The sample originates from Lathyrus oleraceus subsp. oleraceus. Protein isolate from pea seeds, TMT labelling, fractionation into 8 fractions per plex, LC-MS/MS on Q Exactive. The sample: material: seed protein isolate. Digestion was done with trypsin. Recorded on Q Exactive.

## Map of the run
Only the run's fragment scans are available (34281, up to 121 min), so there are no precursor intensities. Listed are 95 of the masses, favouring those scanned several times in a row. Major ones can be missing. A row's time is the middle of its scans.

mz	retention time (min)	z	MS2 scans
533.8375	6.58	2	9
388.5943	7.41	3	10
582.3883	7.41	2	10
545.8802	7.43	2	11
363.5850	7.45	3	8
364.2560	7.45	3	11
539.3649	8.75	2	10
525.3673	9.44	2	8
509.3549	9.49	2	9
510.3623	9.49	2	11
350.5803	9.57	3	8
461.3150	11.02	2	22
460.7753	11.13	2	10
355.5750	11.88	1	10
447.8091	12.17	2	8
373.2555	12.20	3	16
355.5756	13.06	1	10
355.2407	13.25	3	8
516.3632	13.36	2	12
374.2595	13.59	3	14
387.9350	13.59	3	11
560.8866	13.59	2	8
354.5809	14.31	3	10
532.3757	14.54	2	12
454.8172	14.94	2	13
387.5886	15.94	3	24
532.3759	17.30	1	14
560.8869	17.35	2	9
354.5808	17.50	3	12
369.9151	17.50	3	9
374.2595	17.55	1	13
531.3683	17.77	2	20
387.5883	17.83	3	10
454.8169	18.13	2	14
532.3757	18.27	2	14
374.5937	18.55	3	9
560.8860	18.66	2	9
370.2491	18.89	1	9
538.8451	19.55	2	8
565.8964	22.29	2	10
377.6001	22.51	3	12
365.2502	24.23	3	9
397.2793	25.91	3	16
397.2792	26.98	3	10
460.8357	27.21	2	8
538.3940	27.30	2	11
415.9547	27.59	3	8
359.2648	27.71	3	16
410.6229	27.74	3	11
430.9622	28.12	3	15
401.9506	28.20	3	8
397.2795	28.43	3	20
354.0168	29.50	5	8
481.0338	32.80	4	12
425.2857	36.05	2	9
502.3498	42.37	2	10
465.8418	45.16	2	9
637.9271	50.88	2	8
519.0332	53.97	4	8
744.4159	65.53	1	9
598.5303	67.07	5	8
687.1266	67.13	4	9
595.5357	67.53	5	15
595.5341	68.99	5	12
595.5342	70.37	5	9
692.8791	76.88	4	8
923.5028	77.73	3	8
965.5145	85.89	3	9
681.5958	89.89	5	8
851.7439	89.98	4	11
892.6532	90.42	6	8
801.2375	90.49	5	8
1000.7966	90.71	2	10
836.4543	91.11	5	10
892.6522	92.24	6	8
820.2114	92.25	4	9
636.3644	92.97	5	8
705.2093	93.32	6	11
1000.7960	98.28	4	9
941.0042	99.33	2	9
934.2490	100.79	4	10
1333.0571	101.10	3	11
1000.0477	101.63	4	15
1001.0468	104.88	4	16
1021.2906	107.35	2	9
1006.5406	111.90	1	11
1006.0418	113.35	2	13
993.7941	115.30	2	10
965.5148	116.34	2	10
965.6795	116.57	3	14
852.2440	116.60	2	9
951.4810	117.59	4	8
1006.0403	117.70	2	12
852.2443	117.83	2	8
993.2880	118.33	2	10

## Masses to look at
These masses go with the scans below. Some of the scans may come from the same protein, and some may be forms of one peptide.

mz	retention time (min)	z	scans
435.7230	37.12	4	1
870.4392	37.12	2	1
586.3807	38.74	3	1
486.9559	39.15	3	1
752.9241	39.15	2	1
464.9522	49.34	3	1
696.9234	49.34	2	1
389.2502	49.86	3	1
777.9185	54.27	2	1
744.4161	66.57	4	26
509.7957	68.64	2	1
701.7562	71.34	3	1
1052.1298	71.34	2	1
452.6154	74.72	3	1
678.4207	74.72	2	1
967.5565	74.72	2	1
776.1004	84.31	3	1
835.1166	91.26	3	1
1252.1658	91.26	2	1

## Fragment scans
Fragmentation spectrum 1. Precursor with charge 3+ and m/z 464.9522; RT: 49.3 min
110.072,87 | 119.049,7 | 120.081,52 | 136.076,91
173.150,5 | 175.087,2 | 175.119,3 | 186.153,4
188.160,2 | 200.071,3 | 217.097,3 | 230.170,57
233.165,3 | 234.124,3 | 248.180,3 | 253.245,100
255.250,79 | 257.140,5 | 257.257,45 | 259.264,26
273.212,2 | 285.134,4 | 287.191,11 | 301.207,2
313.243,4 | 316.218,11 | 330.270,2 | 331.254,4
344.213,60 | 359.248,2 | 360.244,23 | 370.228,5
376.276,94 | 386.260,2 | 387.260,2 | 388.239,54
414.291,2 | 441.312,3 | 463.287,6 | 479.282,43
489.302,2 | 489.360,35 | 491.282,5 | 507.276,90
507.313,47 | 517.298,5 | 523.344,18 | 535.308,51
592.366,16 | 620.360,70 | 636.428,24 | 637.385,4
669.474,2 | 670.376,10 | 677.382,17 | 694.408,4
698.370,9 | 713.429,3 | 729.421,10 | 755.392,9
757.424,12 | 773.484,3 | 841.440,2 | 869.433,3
Assigned peaks: 376.276 is y1, 489.360 is y2, 636.428 is y3, 773.484 is y4, 344.213 is b1, 507.276 is b2, 620.360 is b3, 757.424 is b4, 359.248 is y1-NH3, 316.218 is a1, 479.282 is a2, 592.366 is a3, 729.421 is a4, 257.140 is HF-CO internal, 285.134 is HF internal, 110.072 is immonium H, 120.081 is immonium F, 136.076 is immonium Y, 230.170 is cleaved tag
Peptide: [TMT6plex]-NYLHFIK[TMT6plex] (0.99)
Protein: Small ribosomal subunit protein uS17 (KIW84_041186, A0A9D4X9J8)

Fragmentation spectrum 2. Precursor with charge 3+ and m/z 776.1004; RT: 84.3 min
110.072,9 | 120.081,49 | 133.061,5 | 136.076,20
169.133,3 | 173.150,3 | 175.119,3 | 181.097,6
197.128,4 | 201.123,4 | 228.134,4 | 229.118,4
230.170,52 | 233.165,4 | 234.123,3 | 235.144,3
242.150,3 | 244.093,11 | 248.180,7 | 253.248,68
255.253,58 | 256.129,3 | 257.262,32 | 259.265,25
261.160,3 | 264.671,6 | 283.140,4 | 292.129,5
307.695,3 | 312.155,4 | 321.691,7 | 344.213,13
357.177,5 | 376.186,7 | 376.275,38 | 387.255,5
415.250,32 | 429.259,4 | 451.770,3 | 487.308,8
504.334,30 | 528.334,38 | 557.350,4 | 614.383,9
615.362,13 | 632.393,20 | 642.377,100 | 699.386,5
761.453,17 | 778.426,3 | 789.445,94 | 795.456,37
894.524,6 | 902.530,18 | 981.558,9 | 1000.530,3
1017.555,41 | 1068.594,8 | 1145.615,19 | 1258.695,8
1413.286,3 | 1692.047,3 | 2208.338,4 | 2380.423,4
Assigned peaks: 376.275 is y1, 504.334 is y2, 632.393 is y3, 795.456 is y4, 894.524 is y5, 981.558 is y6, 1068.594 is y7, 344.213 is b1, 415.250 is b2, 528.334 is b3, 642.377 is b4, 789.445 is b5, 902.530 is b6, 1017.555 is b7, 1145.615 is b8, 1258.695 is b9, 487.308 is y2-NH3, 614.383 is y3-H2O, 615.362 is y3-NH3, 778.426 is y4-NH3, 1000.530 is b7-NH3, 387.255 is a2, 761.453 is a5, 201.123 is LS internal, 228.134 is LN internal, 229.118 is LD internal, 233.165 is FL-CO internal, 242.150 is QL internal, 244.093 is DQ internal, 261.160 is FL internal, 292.129 is YQ internal, 357.177 is LDQ internal, 376.186 is FLD internal, 120.081 is immonium F, 136.076 is immonium Y, 230.170 is cleaved tag
Peptide: [TMT6plex]-NALNFLDQLSSVYQQK[TMT6plex] (0.99)
Protein: UDP-glucose:glycoprotein glucosyltransferase (KIW84_015835, A0A9D5H185)

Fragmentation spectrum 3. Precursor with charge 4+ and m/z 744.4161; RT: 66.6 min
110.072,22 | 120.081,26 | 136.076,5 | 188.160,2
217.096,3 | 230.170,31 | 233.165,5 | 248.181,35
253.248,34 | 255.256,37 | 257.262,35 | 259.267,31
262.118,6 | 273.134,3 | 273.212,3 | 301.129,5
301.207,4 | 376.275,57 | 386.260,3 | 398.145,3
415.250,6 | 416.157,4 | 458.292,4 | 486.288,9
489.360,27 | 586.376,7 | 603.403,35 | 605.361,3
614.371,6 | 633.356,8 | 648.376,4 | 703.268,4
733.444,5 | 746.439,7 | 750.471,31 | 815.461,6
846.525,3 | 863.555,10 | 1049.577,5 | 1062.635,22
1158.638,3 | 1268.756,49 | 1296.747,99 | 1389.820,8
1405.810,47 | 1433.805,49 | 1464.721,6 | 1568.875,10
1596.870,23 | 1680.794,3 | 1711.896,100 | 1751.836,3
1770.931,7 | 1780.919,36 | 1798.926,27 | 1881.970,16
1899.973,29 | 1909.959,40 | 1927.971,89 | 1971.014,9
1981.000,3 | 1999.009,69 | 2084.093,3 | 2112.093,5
Assigned peaks: none
Peptide: unknown

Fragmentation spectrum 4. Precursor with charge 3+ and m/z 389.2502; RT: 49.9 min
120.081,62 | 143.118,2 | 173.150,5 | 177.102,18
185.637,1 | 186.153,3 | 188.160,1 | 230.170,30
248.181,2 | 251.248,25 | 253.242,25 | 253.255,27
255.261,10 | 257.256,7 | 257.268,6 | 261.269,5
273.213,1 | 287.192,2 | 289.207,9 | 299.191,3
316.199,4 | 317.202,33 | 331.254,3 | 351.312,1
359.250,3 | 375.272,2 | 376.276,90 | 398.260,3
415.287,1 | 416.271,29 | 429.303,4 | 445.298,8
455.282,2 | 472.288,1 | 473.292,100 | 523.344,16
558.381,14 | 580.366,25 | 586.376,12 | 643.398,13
Assigned peaks: 376.276 is y1, 523.344 is y2, 580.366 is y3, 317.202 is b1, 416.271 is b2, 473.292 is b3, 586.376 is b4, 643.398 is b5, 359.250 is y1-NH3, 398.260 is b2-H2O, 455.282 is b3-H2O, 289.207 is a1, 445.298 is a3, 558.381 is a4, 120.081 is immonium F, 230.170 is cleaved tag
Peptide: [TMT6plex]-SVGLGFK[TMT6plex] (0.99)
Protein: Small ribosomal subunit protein uS17 (KIW84_041186, A0A9D4X9J8)

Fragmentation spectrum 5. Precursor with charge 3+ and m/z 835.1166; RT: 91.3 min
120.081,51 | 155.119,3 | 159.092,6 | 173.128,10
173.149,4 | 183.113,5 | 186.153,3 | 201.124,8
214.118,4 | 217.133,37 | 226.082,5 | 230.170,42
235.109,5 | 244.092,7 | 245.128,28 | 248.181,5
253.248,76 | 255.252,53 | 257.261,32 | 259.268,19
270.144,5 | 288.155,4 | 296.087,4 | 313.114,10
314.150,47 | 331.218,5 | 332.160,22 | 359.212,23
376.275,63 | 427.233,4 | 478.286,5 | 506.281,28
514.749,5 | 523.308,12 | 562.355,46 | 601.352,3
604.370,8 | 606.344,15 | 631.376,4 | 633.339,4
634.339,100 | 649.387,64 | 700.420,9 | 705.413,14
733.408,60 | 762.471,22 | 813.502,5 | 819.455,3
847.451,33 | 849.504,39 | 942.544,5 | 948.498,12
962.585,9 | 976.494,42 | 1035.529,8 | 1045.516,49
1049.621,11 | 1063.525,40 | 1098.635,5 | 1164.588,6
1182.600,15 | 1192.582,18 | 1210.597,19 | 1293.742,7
Assigned peaks: 376.275 is y1, 562.355 is y2, 649.387 is y3, 762.471 is y4, 849.504 is y5, 962.585 is y6, 1049.621 is y7, 1293.742 is y9, 359.212 is b1, 506.281 is b2, 634.339 is b3, 733.408 is b4, 847.451 is b5, 976.494 is b6, 1063.525 is b7, 1210.597 is b8, 631.376 is y3-H2O, 1045.516 is b7-H2O, 1192.582 is b8-H2O, 331.218 is a1, 478.286 is a2, 606.344 is a3, 705.413 is a4, 819.455 is a5, 948.498 is a6, 1035.529 is a7, 1182.600 is a8, 173.128 is SI-CO internal, 183.113 is SI-H2O internal, 201.124 is SI internal, 214.118 is VN internal, 217.133 is FP-CO internal, 226.082 is NE-H2O internal, 235.109 is SF internal, 244.092 is NE internal, 245.128 is FP internal, 270.144 is SIS-H2O internal, 288.155 is SIS internal, 314.150 is SFP-H2O internal, 332.160 is SFP internal, 120.081 is immonium F, 159.092 is immonium W, 230.170 is cleaved tag
Peptide: [TMT6plex]-EFQVNESFPFSISLSWK[TMT6plex] (0.99)
Protein: Heat shock 70 kDa protein 14 (KIW84_058227, A0A9D4X5D0)

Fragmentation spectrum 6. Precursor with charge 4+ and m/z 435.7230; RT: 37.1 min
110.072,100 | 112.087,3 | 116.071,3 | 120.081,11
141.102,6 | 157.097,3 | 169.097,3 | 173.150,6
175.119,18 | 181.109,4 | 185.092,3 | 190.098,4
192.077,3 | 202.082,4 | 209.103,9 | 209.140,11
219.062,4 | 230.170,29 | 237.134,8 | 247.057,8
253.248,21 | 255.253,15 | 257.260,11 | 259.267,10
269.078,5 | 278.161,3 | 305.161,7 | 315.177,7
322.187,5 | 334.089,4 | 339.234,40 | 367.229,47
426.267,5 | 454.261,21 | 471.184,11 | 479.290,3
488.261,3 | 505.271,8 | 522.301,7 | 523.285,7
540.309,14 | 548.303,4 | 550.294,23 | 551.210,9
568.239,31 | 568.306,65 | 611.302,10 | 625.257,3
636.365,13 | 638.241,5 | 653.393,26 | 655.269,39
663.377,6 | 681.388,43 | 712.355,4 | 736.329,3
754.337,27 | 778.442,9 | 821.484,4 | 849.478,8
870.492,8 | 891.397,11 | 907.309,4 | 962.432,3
Assigned peaks: 175.119 is y1, 322.187 is y2, 471.184 is y3, 568.239 is y4, 655.269 is y5, 754.337 is y6, 891.397 is y7, 962.432 is y8, 367.229 is b1, 454.261 is b2, 568.306 is b3, 681.388 is b4, 778.442 is b5, 849.478 is b6, 305.161 is y2-NH3, 551.210 is y4-NH3, 638.241 is y5-NH3, 736.329 is y6-H2O, 550.294 is b3-H2O, 663.377 is b4-H2O, 339.234 is a1, 426.267 is a2, 540.309 is a3, 653.393 is a4, 821.484 is a6, 141.102 is PA-CO internal, 157.097 is SP-CO internal, 169.097 is PA internal, 181.109 is AH-CO internal, 185.092 is SP internal, 202.082 is SN internal, 209.103 is AH internal, 209.140 is HV-CO internal, 219.062 is PC[+45.9877]-CO internal, 237.134 is HV internal, 247.057 is PC[+45.9877] internal, 334.089 is SPC[+45.9877] internal, 110.072 is immonium H, 112.087 is immonium R-NH3, 120.081 is immonium F, 230.170 is cleaved tag
Peptide: [+229.1629]-HSNIPAHVSPC[+45.9877]FR (0.90)
Protein: Small ribosomal subunit protein uS17 (KIW84_041186, A0A9D4X9J8)

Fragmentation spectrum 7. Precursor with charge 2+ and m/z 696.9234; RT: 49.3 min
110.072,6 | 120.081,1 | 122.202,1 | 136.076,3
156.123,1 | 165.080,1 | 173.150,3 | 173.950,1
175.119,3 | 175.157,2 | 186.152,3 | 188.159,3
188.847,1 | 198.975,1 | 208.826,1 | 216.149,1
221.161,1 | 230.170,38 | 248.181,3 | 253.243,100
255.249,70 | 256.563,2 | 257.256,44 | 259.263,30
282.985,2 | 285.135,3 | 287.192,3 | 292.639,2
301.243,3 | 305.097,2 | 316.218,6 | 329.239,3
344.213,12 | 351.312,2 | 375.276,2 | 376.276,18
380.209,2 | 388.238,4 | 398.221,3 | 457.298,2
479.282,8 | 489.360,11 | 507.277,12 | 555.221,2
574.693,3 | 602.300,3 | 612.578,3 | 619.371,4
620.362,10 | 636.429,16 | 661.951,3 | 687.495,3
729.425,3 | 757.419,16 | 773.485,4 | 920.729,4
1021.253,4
The same neutral mass as scan 1, at another charge and at about the same time. Shared peaks include that scan's b1, b2, b3, b4, y1, y2, y3 and y4.
Assigned peaks: 376.276 is y1, 489.360 is y2, 636.429 is y3, 773.485 is y4, 344.213 is b1, 507.277 is b2, 620.362 is b3, 757.419 is b4, 316.218 is a1, 479.282 is a2, 729.425 is a4, 398.221 is LHF internal, 110.072 is immonium H, 120.081 is immonium F, 136.076 is immonium Y, 230.170 is cleaved tag
Peptide: [TMT6plex]-NYLHFIK[TMT6plex] (0.99)
Protein: Small ribosomal subunit protein uS17 (KIW84_041186, A0A9D4X9J8)

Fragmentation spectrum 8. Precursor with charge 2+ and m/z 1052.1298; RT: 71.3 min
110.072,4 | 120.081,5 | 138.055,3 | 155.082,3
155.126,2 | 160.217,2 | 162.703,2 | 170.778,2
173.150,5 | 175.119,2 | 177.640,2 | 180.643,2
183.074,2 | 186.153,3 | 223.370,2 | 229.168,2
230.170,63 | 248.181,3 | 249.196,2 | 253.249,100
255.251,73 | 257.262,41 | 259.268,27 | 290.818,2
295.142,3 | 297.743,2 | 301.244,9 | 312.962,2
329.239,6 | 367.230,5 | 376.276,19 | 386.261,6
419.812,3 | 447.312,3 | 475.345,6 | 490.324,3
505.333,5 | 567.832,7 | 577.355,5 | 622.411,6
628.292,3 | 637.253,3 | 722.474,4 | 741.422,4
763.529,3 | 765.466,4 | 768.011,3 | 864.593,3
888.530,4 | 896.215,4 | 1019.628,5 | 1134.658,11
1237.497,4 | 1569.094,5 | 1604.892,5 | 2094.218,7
Assigned peaks: 376.276 is y1, 475.345 is y2, 622.411 is y3, 329.239 is b1, 386.261 is b2, 1019.628 is b5, 1134.658 is b6, 567.832 is b6++, 741.422 is b9++, 301.244 is a1, 505.333 is a3, 120.081 is immonium F, 230.170 is cleaved tag
Peptide: [TMT6plex]-VGFK[TMT6plex]EDVFTFVK[TMT6plex] (0.99)
Protein: 26S proteasome regulatory subunit RPN7 (KIW84_041995, A0A9D4XE58)

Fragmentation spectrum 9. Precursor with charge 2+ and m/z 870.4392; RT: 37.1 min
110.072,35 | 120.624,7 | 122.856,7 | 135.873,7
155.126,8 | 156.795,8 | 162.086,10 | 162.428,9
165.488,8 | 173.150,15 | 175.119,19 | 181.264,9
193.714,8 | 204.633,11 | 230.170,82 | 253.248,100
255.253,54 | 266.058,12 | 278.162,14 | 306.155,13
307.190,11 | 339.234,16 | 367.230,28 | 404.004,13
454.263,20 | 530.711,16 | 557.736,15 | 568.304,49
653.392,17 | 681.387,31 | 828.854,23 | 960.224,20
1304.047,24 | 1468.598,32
The same neutral mass as scan 6, in a different charge state and at about the same time. The peaks in common include scan 6's b1, b2, b3, b4 and y1.
Assigned peaks: 175.119 is y1, 367.230 is b1, 454.263 is b2, 568.304 is b3, 681.387 is b4, 339.234 is a1, 653.392 is a4, 306.155 is PAH internal, 110.072 is immonium H, 230.170 is cleaved tag
Peptide: [+229.1629]-HSNIPAHVSPC[+45.9877]FR (0.90)
Protein: Small ribosomal subunit protein uS17 (KIW84_041186, A0A9D4X9J8)

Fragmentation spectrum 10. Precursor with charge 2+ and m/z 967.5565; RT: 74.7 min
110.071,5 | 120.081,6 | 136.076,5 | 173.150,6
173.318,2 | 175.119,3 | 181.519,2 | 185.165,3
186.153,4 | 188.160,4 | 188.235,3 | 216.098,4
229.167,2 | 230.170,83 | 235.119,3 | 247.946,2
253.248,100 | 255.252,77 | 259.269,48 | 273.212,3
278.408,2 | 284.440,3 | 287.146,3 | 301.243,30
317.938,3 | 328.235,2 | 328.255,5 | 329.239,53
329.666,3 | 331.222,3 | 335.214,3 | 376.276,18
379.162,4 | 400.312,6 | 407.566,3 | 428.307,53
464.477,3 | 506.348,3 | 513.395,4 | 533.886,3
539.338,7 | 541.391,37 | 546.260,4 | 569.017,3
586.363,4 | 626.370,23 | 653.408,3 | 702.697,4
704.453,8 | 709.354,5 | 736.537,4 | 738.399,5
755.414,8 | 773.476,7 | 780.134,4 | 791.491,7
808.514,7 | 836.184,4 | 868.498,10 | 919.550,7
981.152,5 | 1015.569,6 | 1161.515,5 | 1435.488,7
Assigned peaks: 376.276 is y1, 539.338 is y2, 626.370 is y3, 755.414 is y4, 868.498 is y5, 1015.569 is y6, 329.239 is b1, 428.307 is b2, 541.391 is b3, 704.453 is b4, 791.491 is b5, 919.550 is b6, 773.476 is b5-H2O, 301.243 is a1, 400.312 is a2, 513.395 is a3, 379.162 is YSQ internal, 120.081 is immonium F, 136.076 is immonium Y, 230.170 is cleaved tag
Peptide: [TMT6plex]-VVIYSQFLESYK[TMT6plex] (0.99)
Protein: 26S proteasome regulatory subunit RPN7 (KIW84_041995, A0A9D4XE58)

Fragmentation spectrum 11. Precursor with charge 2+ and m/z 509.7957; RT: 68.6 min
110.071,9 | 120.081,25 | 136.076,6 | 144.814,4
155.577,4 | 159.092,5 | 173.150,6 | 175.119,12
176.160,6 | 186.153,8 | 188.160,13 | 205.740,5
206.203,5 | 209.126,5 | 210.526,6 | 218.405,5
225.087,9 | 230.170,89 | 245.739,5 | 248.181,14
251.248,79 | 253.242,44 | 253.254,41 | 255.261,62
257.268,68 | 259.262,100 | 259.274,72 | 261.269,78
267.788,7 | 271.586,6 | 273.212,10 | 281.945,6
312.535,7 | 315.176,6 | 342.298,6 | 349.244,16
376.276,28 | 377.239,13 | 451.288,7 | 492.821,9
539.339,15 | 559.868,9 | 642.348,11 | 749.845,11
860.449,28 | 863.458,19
Assigned peaks: none
Peptide: no confident match

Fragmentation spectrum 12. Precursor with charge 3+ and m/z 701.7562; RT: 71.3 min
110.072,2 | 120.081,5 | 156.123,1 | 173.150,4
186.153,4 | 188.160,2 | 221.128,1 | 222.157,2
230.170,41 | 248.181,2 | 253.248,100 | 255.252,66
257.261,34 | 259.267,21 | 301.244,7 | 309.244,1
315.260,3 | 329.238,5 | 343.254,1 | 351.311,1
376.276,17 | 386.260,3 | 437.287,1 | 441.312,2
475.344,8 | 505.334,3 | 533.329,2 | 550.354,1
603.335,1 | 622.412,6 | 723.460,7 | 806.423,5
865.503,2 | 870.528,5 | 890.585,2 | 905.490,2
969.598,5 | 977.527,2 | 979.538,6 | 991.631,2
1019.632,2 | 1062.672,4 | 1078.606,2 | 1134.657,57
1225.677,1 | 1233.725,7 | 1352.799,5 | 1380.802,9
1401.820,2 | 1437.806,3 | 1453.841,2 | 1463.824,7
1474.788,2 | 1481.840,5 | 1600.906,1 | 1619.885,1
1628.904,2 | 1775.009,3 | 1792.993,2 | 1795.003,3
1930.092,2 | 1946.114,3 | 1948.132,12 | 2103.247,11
The same neutral mass as scan 8, in a different charge state and at about the same time. Shared peaks include that scan's b1, b2, b5, b6, y1, y2 and y3.
Assigned peaks: 376.276 is y1, 475.344 is y2, 622.412 is y3, 723.460 is y4, 870.528 is y5, 969.598 is y6, 1775.009 is y11, 329.238 is b1, 386.260 is b2, 533.329 is b3, 890.585 is b4, 1019.632 is b5, 1134.657 is b6, 1233.725 is b7, 1380.802 is b8, 1481.840 is b9, 1628.904 is b10, 437.287 is b4-NH3++, 1463.824 is b9-H2O, 301.244 is a1, 505.334 is a3, 991.631 is a5, 1352.799 is a8, 1453.841 is a9, 1600.906 is a10, 2103.247 is precursor, 120.081 is immonium F, 230.170 is cleaved tag
Peptide: [TMT6plex]-VGFK[TMT6plex]EDVFTFVK[TMT6plex] (0.99)
Protein: 26S proteasome regulatory subunit RPN7 (KIW84_041995, A0A9D4XE58)

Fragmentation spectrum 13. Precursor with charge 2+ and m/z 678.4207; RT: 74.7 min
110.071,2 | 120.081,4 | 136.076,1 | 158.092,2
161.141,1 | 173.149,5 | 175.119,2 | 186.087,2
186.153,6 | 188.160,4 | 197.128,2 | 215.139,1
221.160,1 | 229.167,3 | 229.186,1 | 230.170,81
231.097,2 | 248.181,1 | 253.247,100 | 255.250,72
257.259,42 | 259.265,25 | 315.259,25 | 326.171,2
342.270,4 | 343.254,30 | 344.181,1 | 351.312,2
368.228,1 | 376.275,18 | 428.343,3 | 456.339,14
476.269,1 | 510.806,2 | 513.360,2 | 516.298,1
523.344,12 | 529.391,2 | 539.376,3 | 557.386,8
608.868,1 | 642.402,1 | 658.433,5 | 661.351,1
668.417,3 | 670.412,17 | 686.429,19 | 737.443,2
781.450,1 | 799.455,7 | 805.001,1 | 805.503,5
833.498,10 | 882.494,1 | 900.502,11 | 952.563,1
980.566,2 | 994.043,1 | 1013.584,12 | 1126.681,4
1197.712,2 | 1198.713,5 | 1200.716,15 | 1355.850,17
Assigned peaks: 376.275 is y1, 523.344 is y2, 670.412 is y3, 799.455 is y4, 900.502 is y5, 1013.584 is y6, 343.254 is b1, 456.339 is b2, 557.386 is b3, 686.429 is b4, 833.498 is b5, 980.566 is b6, 781.450 is y4-H2O, 882.494 is y5-H2O, 539.376 is b3-H2O, 668.417 is b4-H2O, 315.259 is a1, 428.343 is a2, 529.391 is a3, 658.433 is a4, 805.503 is a5, 326.171 is LTE-H2O internal, 344.181 is LTE internal, 120.081 is immonium F, 230.170 is cleaved tag
Peptide: [TMT6plex]-ILTEFFK[TMT6plex] (0.99)
Protein: Heat shock 70 kDa protein 14 (KIW84_058227, A0A9D4X5D0)

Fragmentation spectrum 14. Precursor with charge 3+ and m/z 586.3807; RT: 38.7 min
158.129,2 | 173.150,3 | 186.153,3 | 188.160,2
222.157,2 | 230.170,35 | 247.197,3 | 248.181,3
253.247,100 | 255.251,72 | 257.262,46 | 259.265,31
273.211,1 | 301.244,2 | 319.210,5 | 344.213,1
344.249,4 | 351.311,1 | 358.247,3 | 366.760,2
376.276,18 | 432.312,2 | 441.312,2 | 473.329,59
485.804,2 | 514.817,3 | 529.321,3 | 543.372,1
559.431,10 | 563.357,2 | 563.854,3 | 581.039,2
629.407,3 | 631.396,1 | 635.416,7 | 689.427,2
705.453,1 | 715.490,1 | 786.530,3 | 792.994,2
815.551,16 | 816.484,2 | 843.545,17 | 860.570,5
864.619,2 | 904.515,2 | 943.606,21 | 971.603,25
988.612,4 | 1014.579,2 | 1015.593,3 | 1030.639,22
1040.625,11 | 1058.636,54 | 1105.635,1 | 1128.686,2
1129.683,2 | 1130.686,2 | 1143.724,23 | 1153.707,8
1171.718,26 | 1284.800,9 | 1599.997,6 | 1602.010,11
Assigned peaks: 376.276 is y1, 473.329 is y2, 786.530 is y5, 715.490 is b2, 358.247 is b2++, 843.545 is b3, 971.603 is b4, 1058.636 is b5, 1171.718 is b6, 1284.800 is b7, 1040.625 is b5-H2O, 1153.707 is b6-H2O, 559.431 is a1, 815.551 is a3, 943.606 is a4, 1030.639 is a5, 1143.724 is a6, 230.170 is cleaved tag
Peptide: [TMT6plex]-K[TMT6plex]QQQSLLPK[TMT6plex] (0.99)
Protein: Heat shock 70 kDa protein 14 (KIW84_058227, A0A9D4X5D0)

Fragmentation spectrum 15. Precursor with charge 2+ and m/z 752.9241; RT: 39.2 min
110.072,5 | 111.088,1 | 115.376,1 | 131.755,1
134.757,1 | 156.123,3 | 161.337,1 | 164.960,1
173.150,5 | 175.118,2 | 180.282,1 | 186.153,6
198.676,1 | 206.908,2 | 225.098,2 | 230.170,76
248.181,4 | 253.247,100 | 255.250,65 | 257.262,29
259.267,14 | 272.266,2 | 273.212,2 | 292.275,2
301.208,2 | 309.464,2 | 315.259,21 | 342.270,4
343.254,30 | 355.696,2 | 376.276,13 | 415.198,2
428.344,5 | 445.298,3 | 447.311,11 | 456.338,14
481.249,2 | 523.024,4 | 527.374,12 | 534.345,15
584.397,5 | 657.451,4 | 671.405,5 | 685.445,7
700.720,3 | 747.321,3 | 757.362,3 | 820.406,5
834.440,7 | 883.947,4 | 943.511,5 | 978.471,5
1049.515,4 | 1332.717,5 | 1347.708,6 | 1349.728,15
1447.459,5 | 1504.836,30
Assigned peaks: 376.276 is y1, 447.311 is y2, 534.345 is y3, 671.405 is y4, 820.406 is y5, 978.471 is y7, 1049.515 is y8, 343.254 is b1, 456.338 is b2, 527.374 is b3, 584.397 is b4, 685.445 is b5, 834.440 is b6, 315.259 is a1, 428.344 is a2, 657.451 is a5, 1504.836 is precursor, 110.072 is immonium H, 230.170 is cleaved tag
Peptide: [+229.1629]-IIAGTC[+45.9877]HSAK[+229.1629] (0.90)
Protein: Small ribosomal subunit protein uS17 (KIW84_041186, A0A9D4X9J8)

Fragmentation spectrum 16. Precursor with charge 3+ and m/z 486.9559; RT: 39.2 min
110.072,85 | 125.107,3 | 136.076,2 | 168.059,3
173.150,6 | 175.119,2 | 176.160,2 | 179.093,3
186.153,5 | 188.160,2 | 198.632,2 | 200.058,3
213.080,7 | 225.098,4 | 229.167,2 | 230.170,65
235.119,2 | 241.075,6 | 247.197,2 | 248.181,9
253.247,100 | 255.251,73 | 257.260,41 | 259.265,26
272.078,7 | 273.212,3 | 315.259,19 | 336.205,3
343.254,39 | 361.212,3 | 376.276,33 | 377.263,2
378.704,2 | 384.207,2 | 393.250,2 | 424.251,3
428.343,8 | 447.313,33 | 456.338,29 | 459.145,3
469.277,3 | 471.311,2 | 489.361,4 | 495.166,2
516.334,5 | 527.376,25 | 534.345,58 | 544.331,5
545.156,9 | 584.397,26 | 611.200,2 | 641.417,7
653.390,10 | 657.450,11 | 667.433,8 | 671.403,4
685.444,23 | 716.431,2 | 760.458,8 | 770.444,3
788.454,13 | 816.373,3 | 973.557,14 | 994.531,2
Relative to scan 15, this peptide measures about 45.99 Da lighter. Recurring here: that scan's b2, b3, b4, b5, y1, y2, y3 and y4. Shifted by that mass: scan 15's b6 to 788.454.
Assigned peaks: 376.276 is y1, 447.313 is y2, 534.345 is y3, 671.403 is y4, 336.205 is y4++, 343.254 is b1, 456.338 is b2, 527.376 is b3, 584.397 is b4, 685.444 is b5, 788.454 is b6, 516.334 is y3-H2O, 653.390 is y4-H2O, 378.704 is y5-H2O++, 667.433 is b5-H2O, 770.444 is b6-H2O, 994.531 is b8-H2O, 315.259 is a1, 428.343 is a2, 657.450 is a5, 760.458 is a6, 213.080 is CH-CO internal, 225.098 is HS internal, 241.075 is CH internal, 110.072 is immonium H, 230.170 is cleaved tag
Peptide: [+229.1629]-IIAGTCHSAK[+229.1629] (0.90)
Protein: Small ribosomal subunit protein uS17 (KIW84_041186, A0A9D4X9J8)

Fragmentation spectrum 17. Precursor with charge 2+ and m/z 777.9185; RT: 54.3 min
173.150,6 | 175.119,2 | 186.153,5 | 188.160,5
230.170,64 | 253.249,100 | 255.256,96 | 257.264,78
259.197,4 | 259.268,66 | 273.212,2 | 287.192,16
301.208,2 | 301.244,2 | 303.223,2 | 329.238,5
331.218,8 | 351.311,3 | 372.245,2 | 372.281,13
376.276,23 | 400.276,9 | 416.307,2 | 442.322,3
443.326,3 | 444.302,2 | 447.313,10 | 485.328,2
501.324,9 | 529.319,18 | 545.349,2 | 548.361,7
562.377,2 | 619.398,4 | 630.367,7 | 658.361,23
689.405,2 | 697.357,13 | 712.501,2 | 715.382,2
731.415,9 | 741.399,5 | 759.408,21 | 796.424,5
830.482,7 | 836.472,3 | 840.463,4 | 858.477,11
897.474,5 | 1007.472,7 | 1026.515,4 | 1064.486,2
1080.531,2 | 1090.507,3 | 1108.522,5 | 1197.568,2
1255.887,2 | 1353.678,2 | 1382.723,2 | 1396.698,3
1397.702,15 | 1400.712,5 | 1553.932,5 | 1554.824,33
Assigned peaks: 175.119 is y1, 331.218 is y2, 796.424 is y6, 897.474 is y7, 1026.515 is y8, 287.192 is b1, 529.319 is b3, 658.361 is b4, 759.408 is b5, 741.399 is b5-H2O, 259.197 is a1, 501.324 is a3, 630.367 is a4, 731.415 is a5, 1554.824 is precursor, 230.170 is cleaved tag
Peptide: [TMT6plex]-GEIETNDVHRR (0.55)
Protein: Gag-pol polyprotein (KIW84_054918, A0A9D4WVI7), if the peptide is right

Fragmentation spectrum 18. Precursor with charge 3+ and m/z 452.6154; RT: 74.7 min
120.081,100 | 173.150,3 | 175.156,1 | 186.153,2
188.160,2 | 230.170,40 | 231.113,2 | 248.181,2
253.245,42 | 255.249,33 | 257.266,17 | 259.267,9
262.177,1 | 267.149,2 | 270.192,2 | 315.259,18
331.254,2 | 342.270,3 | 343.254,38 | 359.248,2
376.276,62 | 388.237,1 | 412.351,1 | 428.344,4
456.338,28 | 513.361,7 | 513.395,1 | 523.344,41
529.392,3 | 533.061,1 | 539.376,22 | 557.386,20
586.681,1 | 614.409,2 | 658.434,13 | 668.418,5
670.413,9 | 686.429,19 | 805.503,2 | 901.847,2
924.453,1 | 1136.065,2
Same neutral mass as scan 13, in a different charge state and at about the same time. Recurring here: scan 13's b1, b2, b3, b4, y1, y2 and y3.
Assigned peaks: 376.276 is y1, 523.344 is y2, 262.177 is y2++, 670.413 is y3, 343.254 is b1, 456.338 is b2, 557.386 is b3, 686.429 is b4, 359.248 is y1-NH3, 539.376 is b3-H2O, 668.418 is b4-H2O, 315.259 is a1, 428.344 is a2, 529.392 is a3, 658.434 is a4, 120.081 is immonium F, 230.170 is cleaved tag
Peptide: [TMT6plex]-ILTEFFK[TMT6plex] (0.99)
Protein: Heat shock 70 kDa protein 14 (KIW84_058227, A0A9D4X5D0)

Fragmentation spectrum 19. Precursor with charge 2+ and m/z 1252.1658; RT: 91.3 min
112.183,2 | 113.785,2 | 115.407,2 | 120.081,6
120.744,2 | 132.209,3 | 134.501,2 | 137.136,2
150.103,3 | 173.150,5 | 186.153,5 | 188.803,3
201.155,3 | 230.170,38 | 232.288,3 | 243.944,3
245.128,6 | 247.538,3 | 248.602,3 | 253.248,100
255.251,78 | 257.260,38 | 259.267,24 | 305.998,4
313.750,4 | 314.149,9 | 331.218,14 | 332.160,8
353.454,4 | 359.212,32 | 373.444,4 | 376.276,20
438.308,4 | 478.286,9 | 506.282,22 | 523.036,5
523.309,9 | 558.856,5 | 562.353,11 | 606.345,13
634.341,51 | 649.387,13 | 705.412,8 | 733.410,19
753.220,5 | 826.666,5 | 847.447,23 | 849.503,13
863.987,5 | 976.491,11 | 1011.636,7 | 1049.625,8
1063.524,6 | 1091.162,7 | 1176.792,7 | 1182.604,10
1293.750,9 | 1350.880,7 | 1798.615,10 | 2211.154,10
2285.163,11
The same neutral mass as scan 5, at another charge and at about the same time. Shared peaks include scan 5's b6, b7, y1, y2, y3, y5, y7 and y9.
Assigned peaks: 376.276 is y1, 562.353 is y2, 649.387 is y3, 849.503 is y5, 1049.625 is y7, 1293.750 is y9, 359.212 is b1, 506.282 is b2, 634.341 is b3, 733.410 is b4, 847.447 is b5, 976.491 is b6, 1063.524 is b7, 331.218 is a1, 478.286 is a2, 606.345 is a3, 705.412 is a4, 314.149 is SFP-H2O internal, 332.160 is SFP internal, 120.081 is immonium F, 230.170 is cleaved tag
Peptide: [TMT6plex]-EFQVNESFPFSISLSWK[TMT6plex] (0.99)
Protein: Heat shock 70 kDa protein 14 (KIW84_058227, A0A9D4X5D0)

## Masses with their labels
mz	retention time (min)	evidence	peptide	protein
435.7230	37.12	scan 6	[+229.1629]-HSNIPAHVSPC[+45.9877]FR	Small ribosomal subunit protein uS17 (A0A9D4X9J8)
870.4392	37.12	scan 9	[+229.1629]-HSNIPAHVSPC[+45.9877]FR	Small ribosomal subunit protein uS17 (A0A9D4X9J8)
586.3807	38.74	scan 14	[TMT6plex]-K[TMT6plex]QQQSLLPK[TMT6plex]	Heat shock 70 kDa protein 14 (A0A9D4X5D0)
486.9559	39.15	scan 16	[+229.1629]-IIAGTCHSAK[+229.1629]	Small ribosomal subunit protein uS17 (A0A9D4X9J8)
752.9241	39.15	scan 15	[+229.1629]-IIAGTC[+45.9877]HSAK[+229.1629]	Small ribosomal subunit protein uS17 (A0A9D4X9J8)
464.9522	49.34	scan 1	[TMT6plex]-NYLHFIK[TMT6plex]	Small ribosomal subunit protein uS17 (A0A9D4X9J8)
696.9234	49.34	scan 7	[TMT6plex]-NYLHFIK[TMT6plex]	Small ribosomal subunit protein uS17 (A0A9D4X9J8)
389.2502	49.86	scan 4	[TMT6plex]-SVGLGFK[TMT6plex]	Small ribosomal subunit protein uS17 (A0A9D4X9J8)
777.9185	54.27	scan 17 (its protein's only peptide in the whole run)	[TMT6plex]-GEIETNDVHRR (uncertain)	Gag-pol polyprotein (A0A9D4WVI7), if the peptide is right (rests on one peptide)
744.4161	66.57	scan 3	unknown	-
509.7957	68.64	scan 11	unknown	-
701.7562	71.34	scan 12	[TMT6plex]-VGFK[TMT6plex]EDVFTFVK[TMT6plex]	26S proteasome regulatory subunit RPN7 (A0A9D4XE58)
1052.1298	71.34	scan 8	[TMT6plex]-VGFK[TMT6plex]EDVFTFVK[TMT6plex]	26S proteasome regulatory subunit RPN7 (A0A9D4XE58)
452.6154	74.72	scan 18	[TMT6plex]-ILTEFFK[TMT6plex]	Heat shock 70 kDa protein 14 (A0A9D4X5D0)
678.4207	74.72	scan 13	[TMT6plex]-ILTEFFK[TMT6plex]	Heat shock 70 kDa protein 14 (A0A9D4X5D0)
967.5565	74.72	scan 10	[TMT6plex]-VVIYSQFLESYK[TMT6plex]	26S proteasome regulatory subunit RPN7 (A0A9D4XE58)
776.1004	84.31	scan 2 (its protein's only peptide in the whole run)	[TMT6plex]-NALNFLDQLSSVYQQK[TMT6plex]	UDP-glucose:glycoprotein glucosyltransferase (A0A9D5H185) (rests on one peptide)
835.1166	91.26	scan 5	[TMT6plex]-EFQVNESFPFSISLSWK[TMT6plex]	Heat shock 70 kDa protein 14 (A0A9D4X5D0)
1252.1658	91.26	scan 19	[TMT6plex]-EFQVNESFPFSISLSWK[TMT6plex]	Heat shock 70 kDa protein 14 (A0A9D4X5D0)

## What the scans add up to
- Scans 1, 4, 6, 7, 9, 15 and 16: 4 peptides of Small ribosomal subunit protein uS17 (KIW84_041186, A0A9D4X9J8). These scans cover residues 246-252, 279-288, 298-304 and 313-325 of its 367 residues.
- Scans 5, 13, 14, 18 and 19: 3 peptides of Heat shock 70 kDa protein 14 (KIW84_058227, A0A9D4X5D0). These scans cover residues 350-356, 388-404 and 754-762 of its 865 residues.
- Scans 8, 10 and 12: 2 peptides of 26S proteasome regulatory subunit RPN7 (KIW84_041995, A0A9D4XE58). These scans cover residues 34-45 and 300-311 of its 388 residues.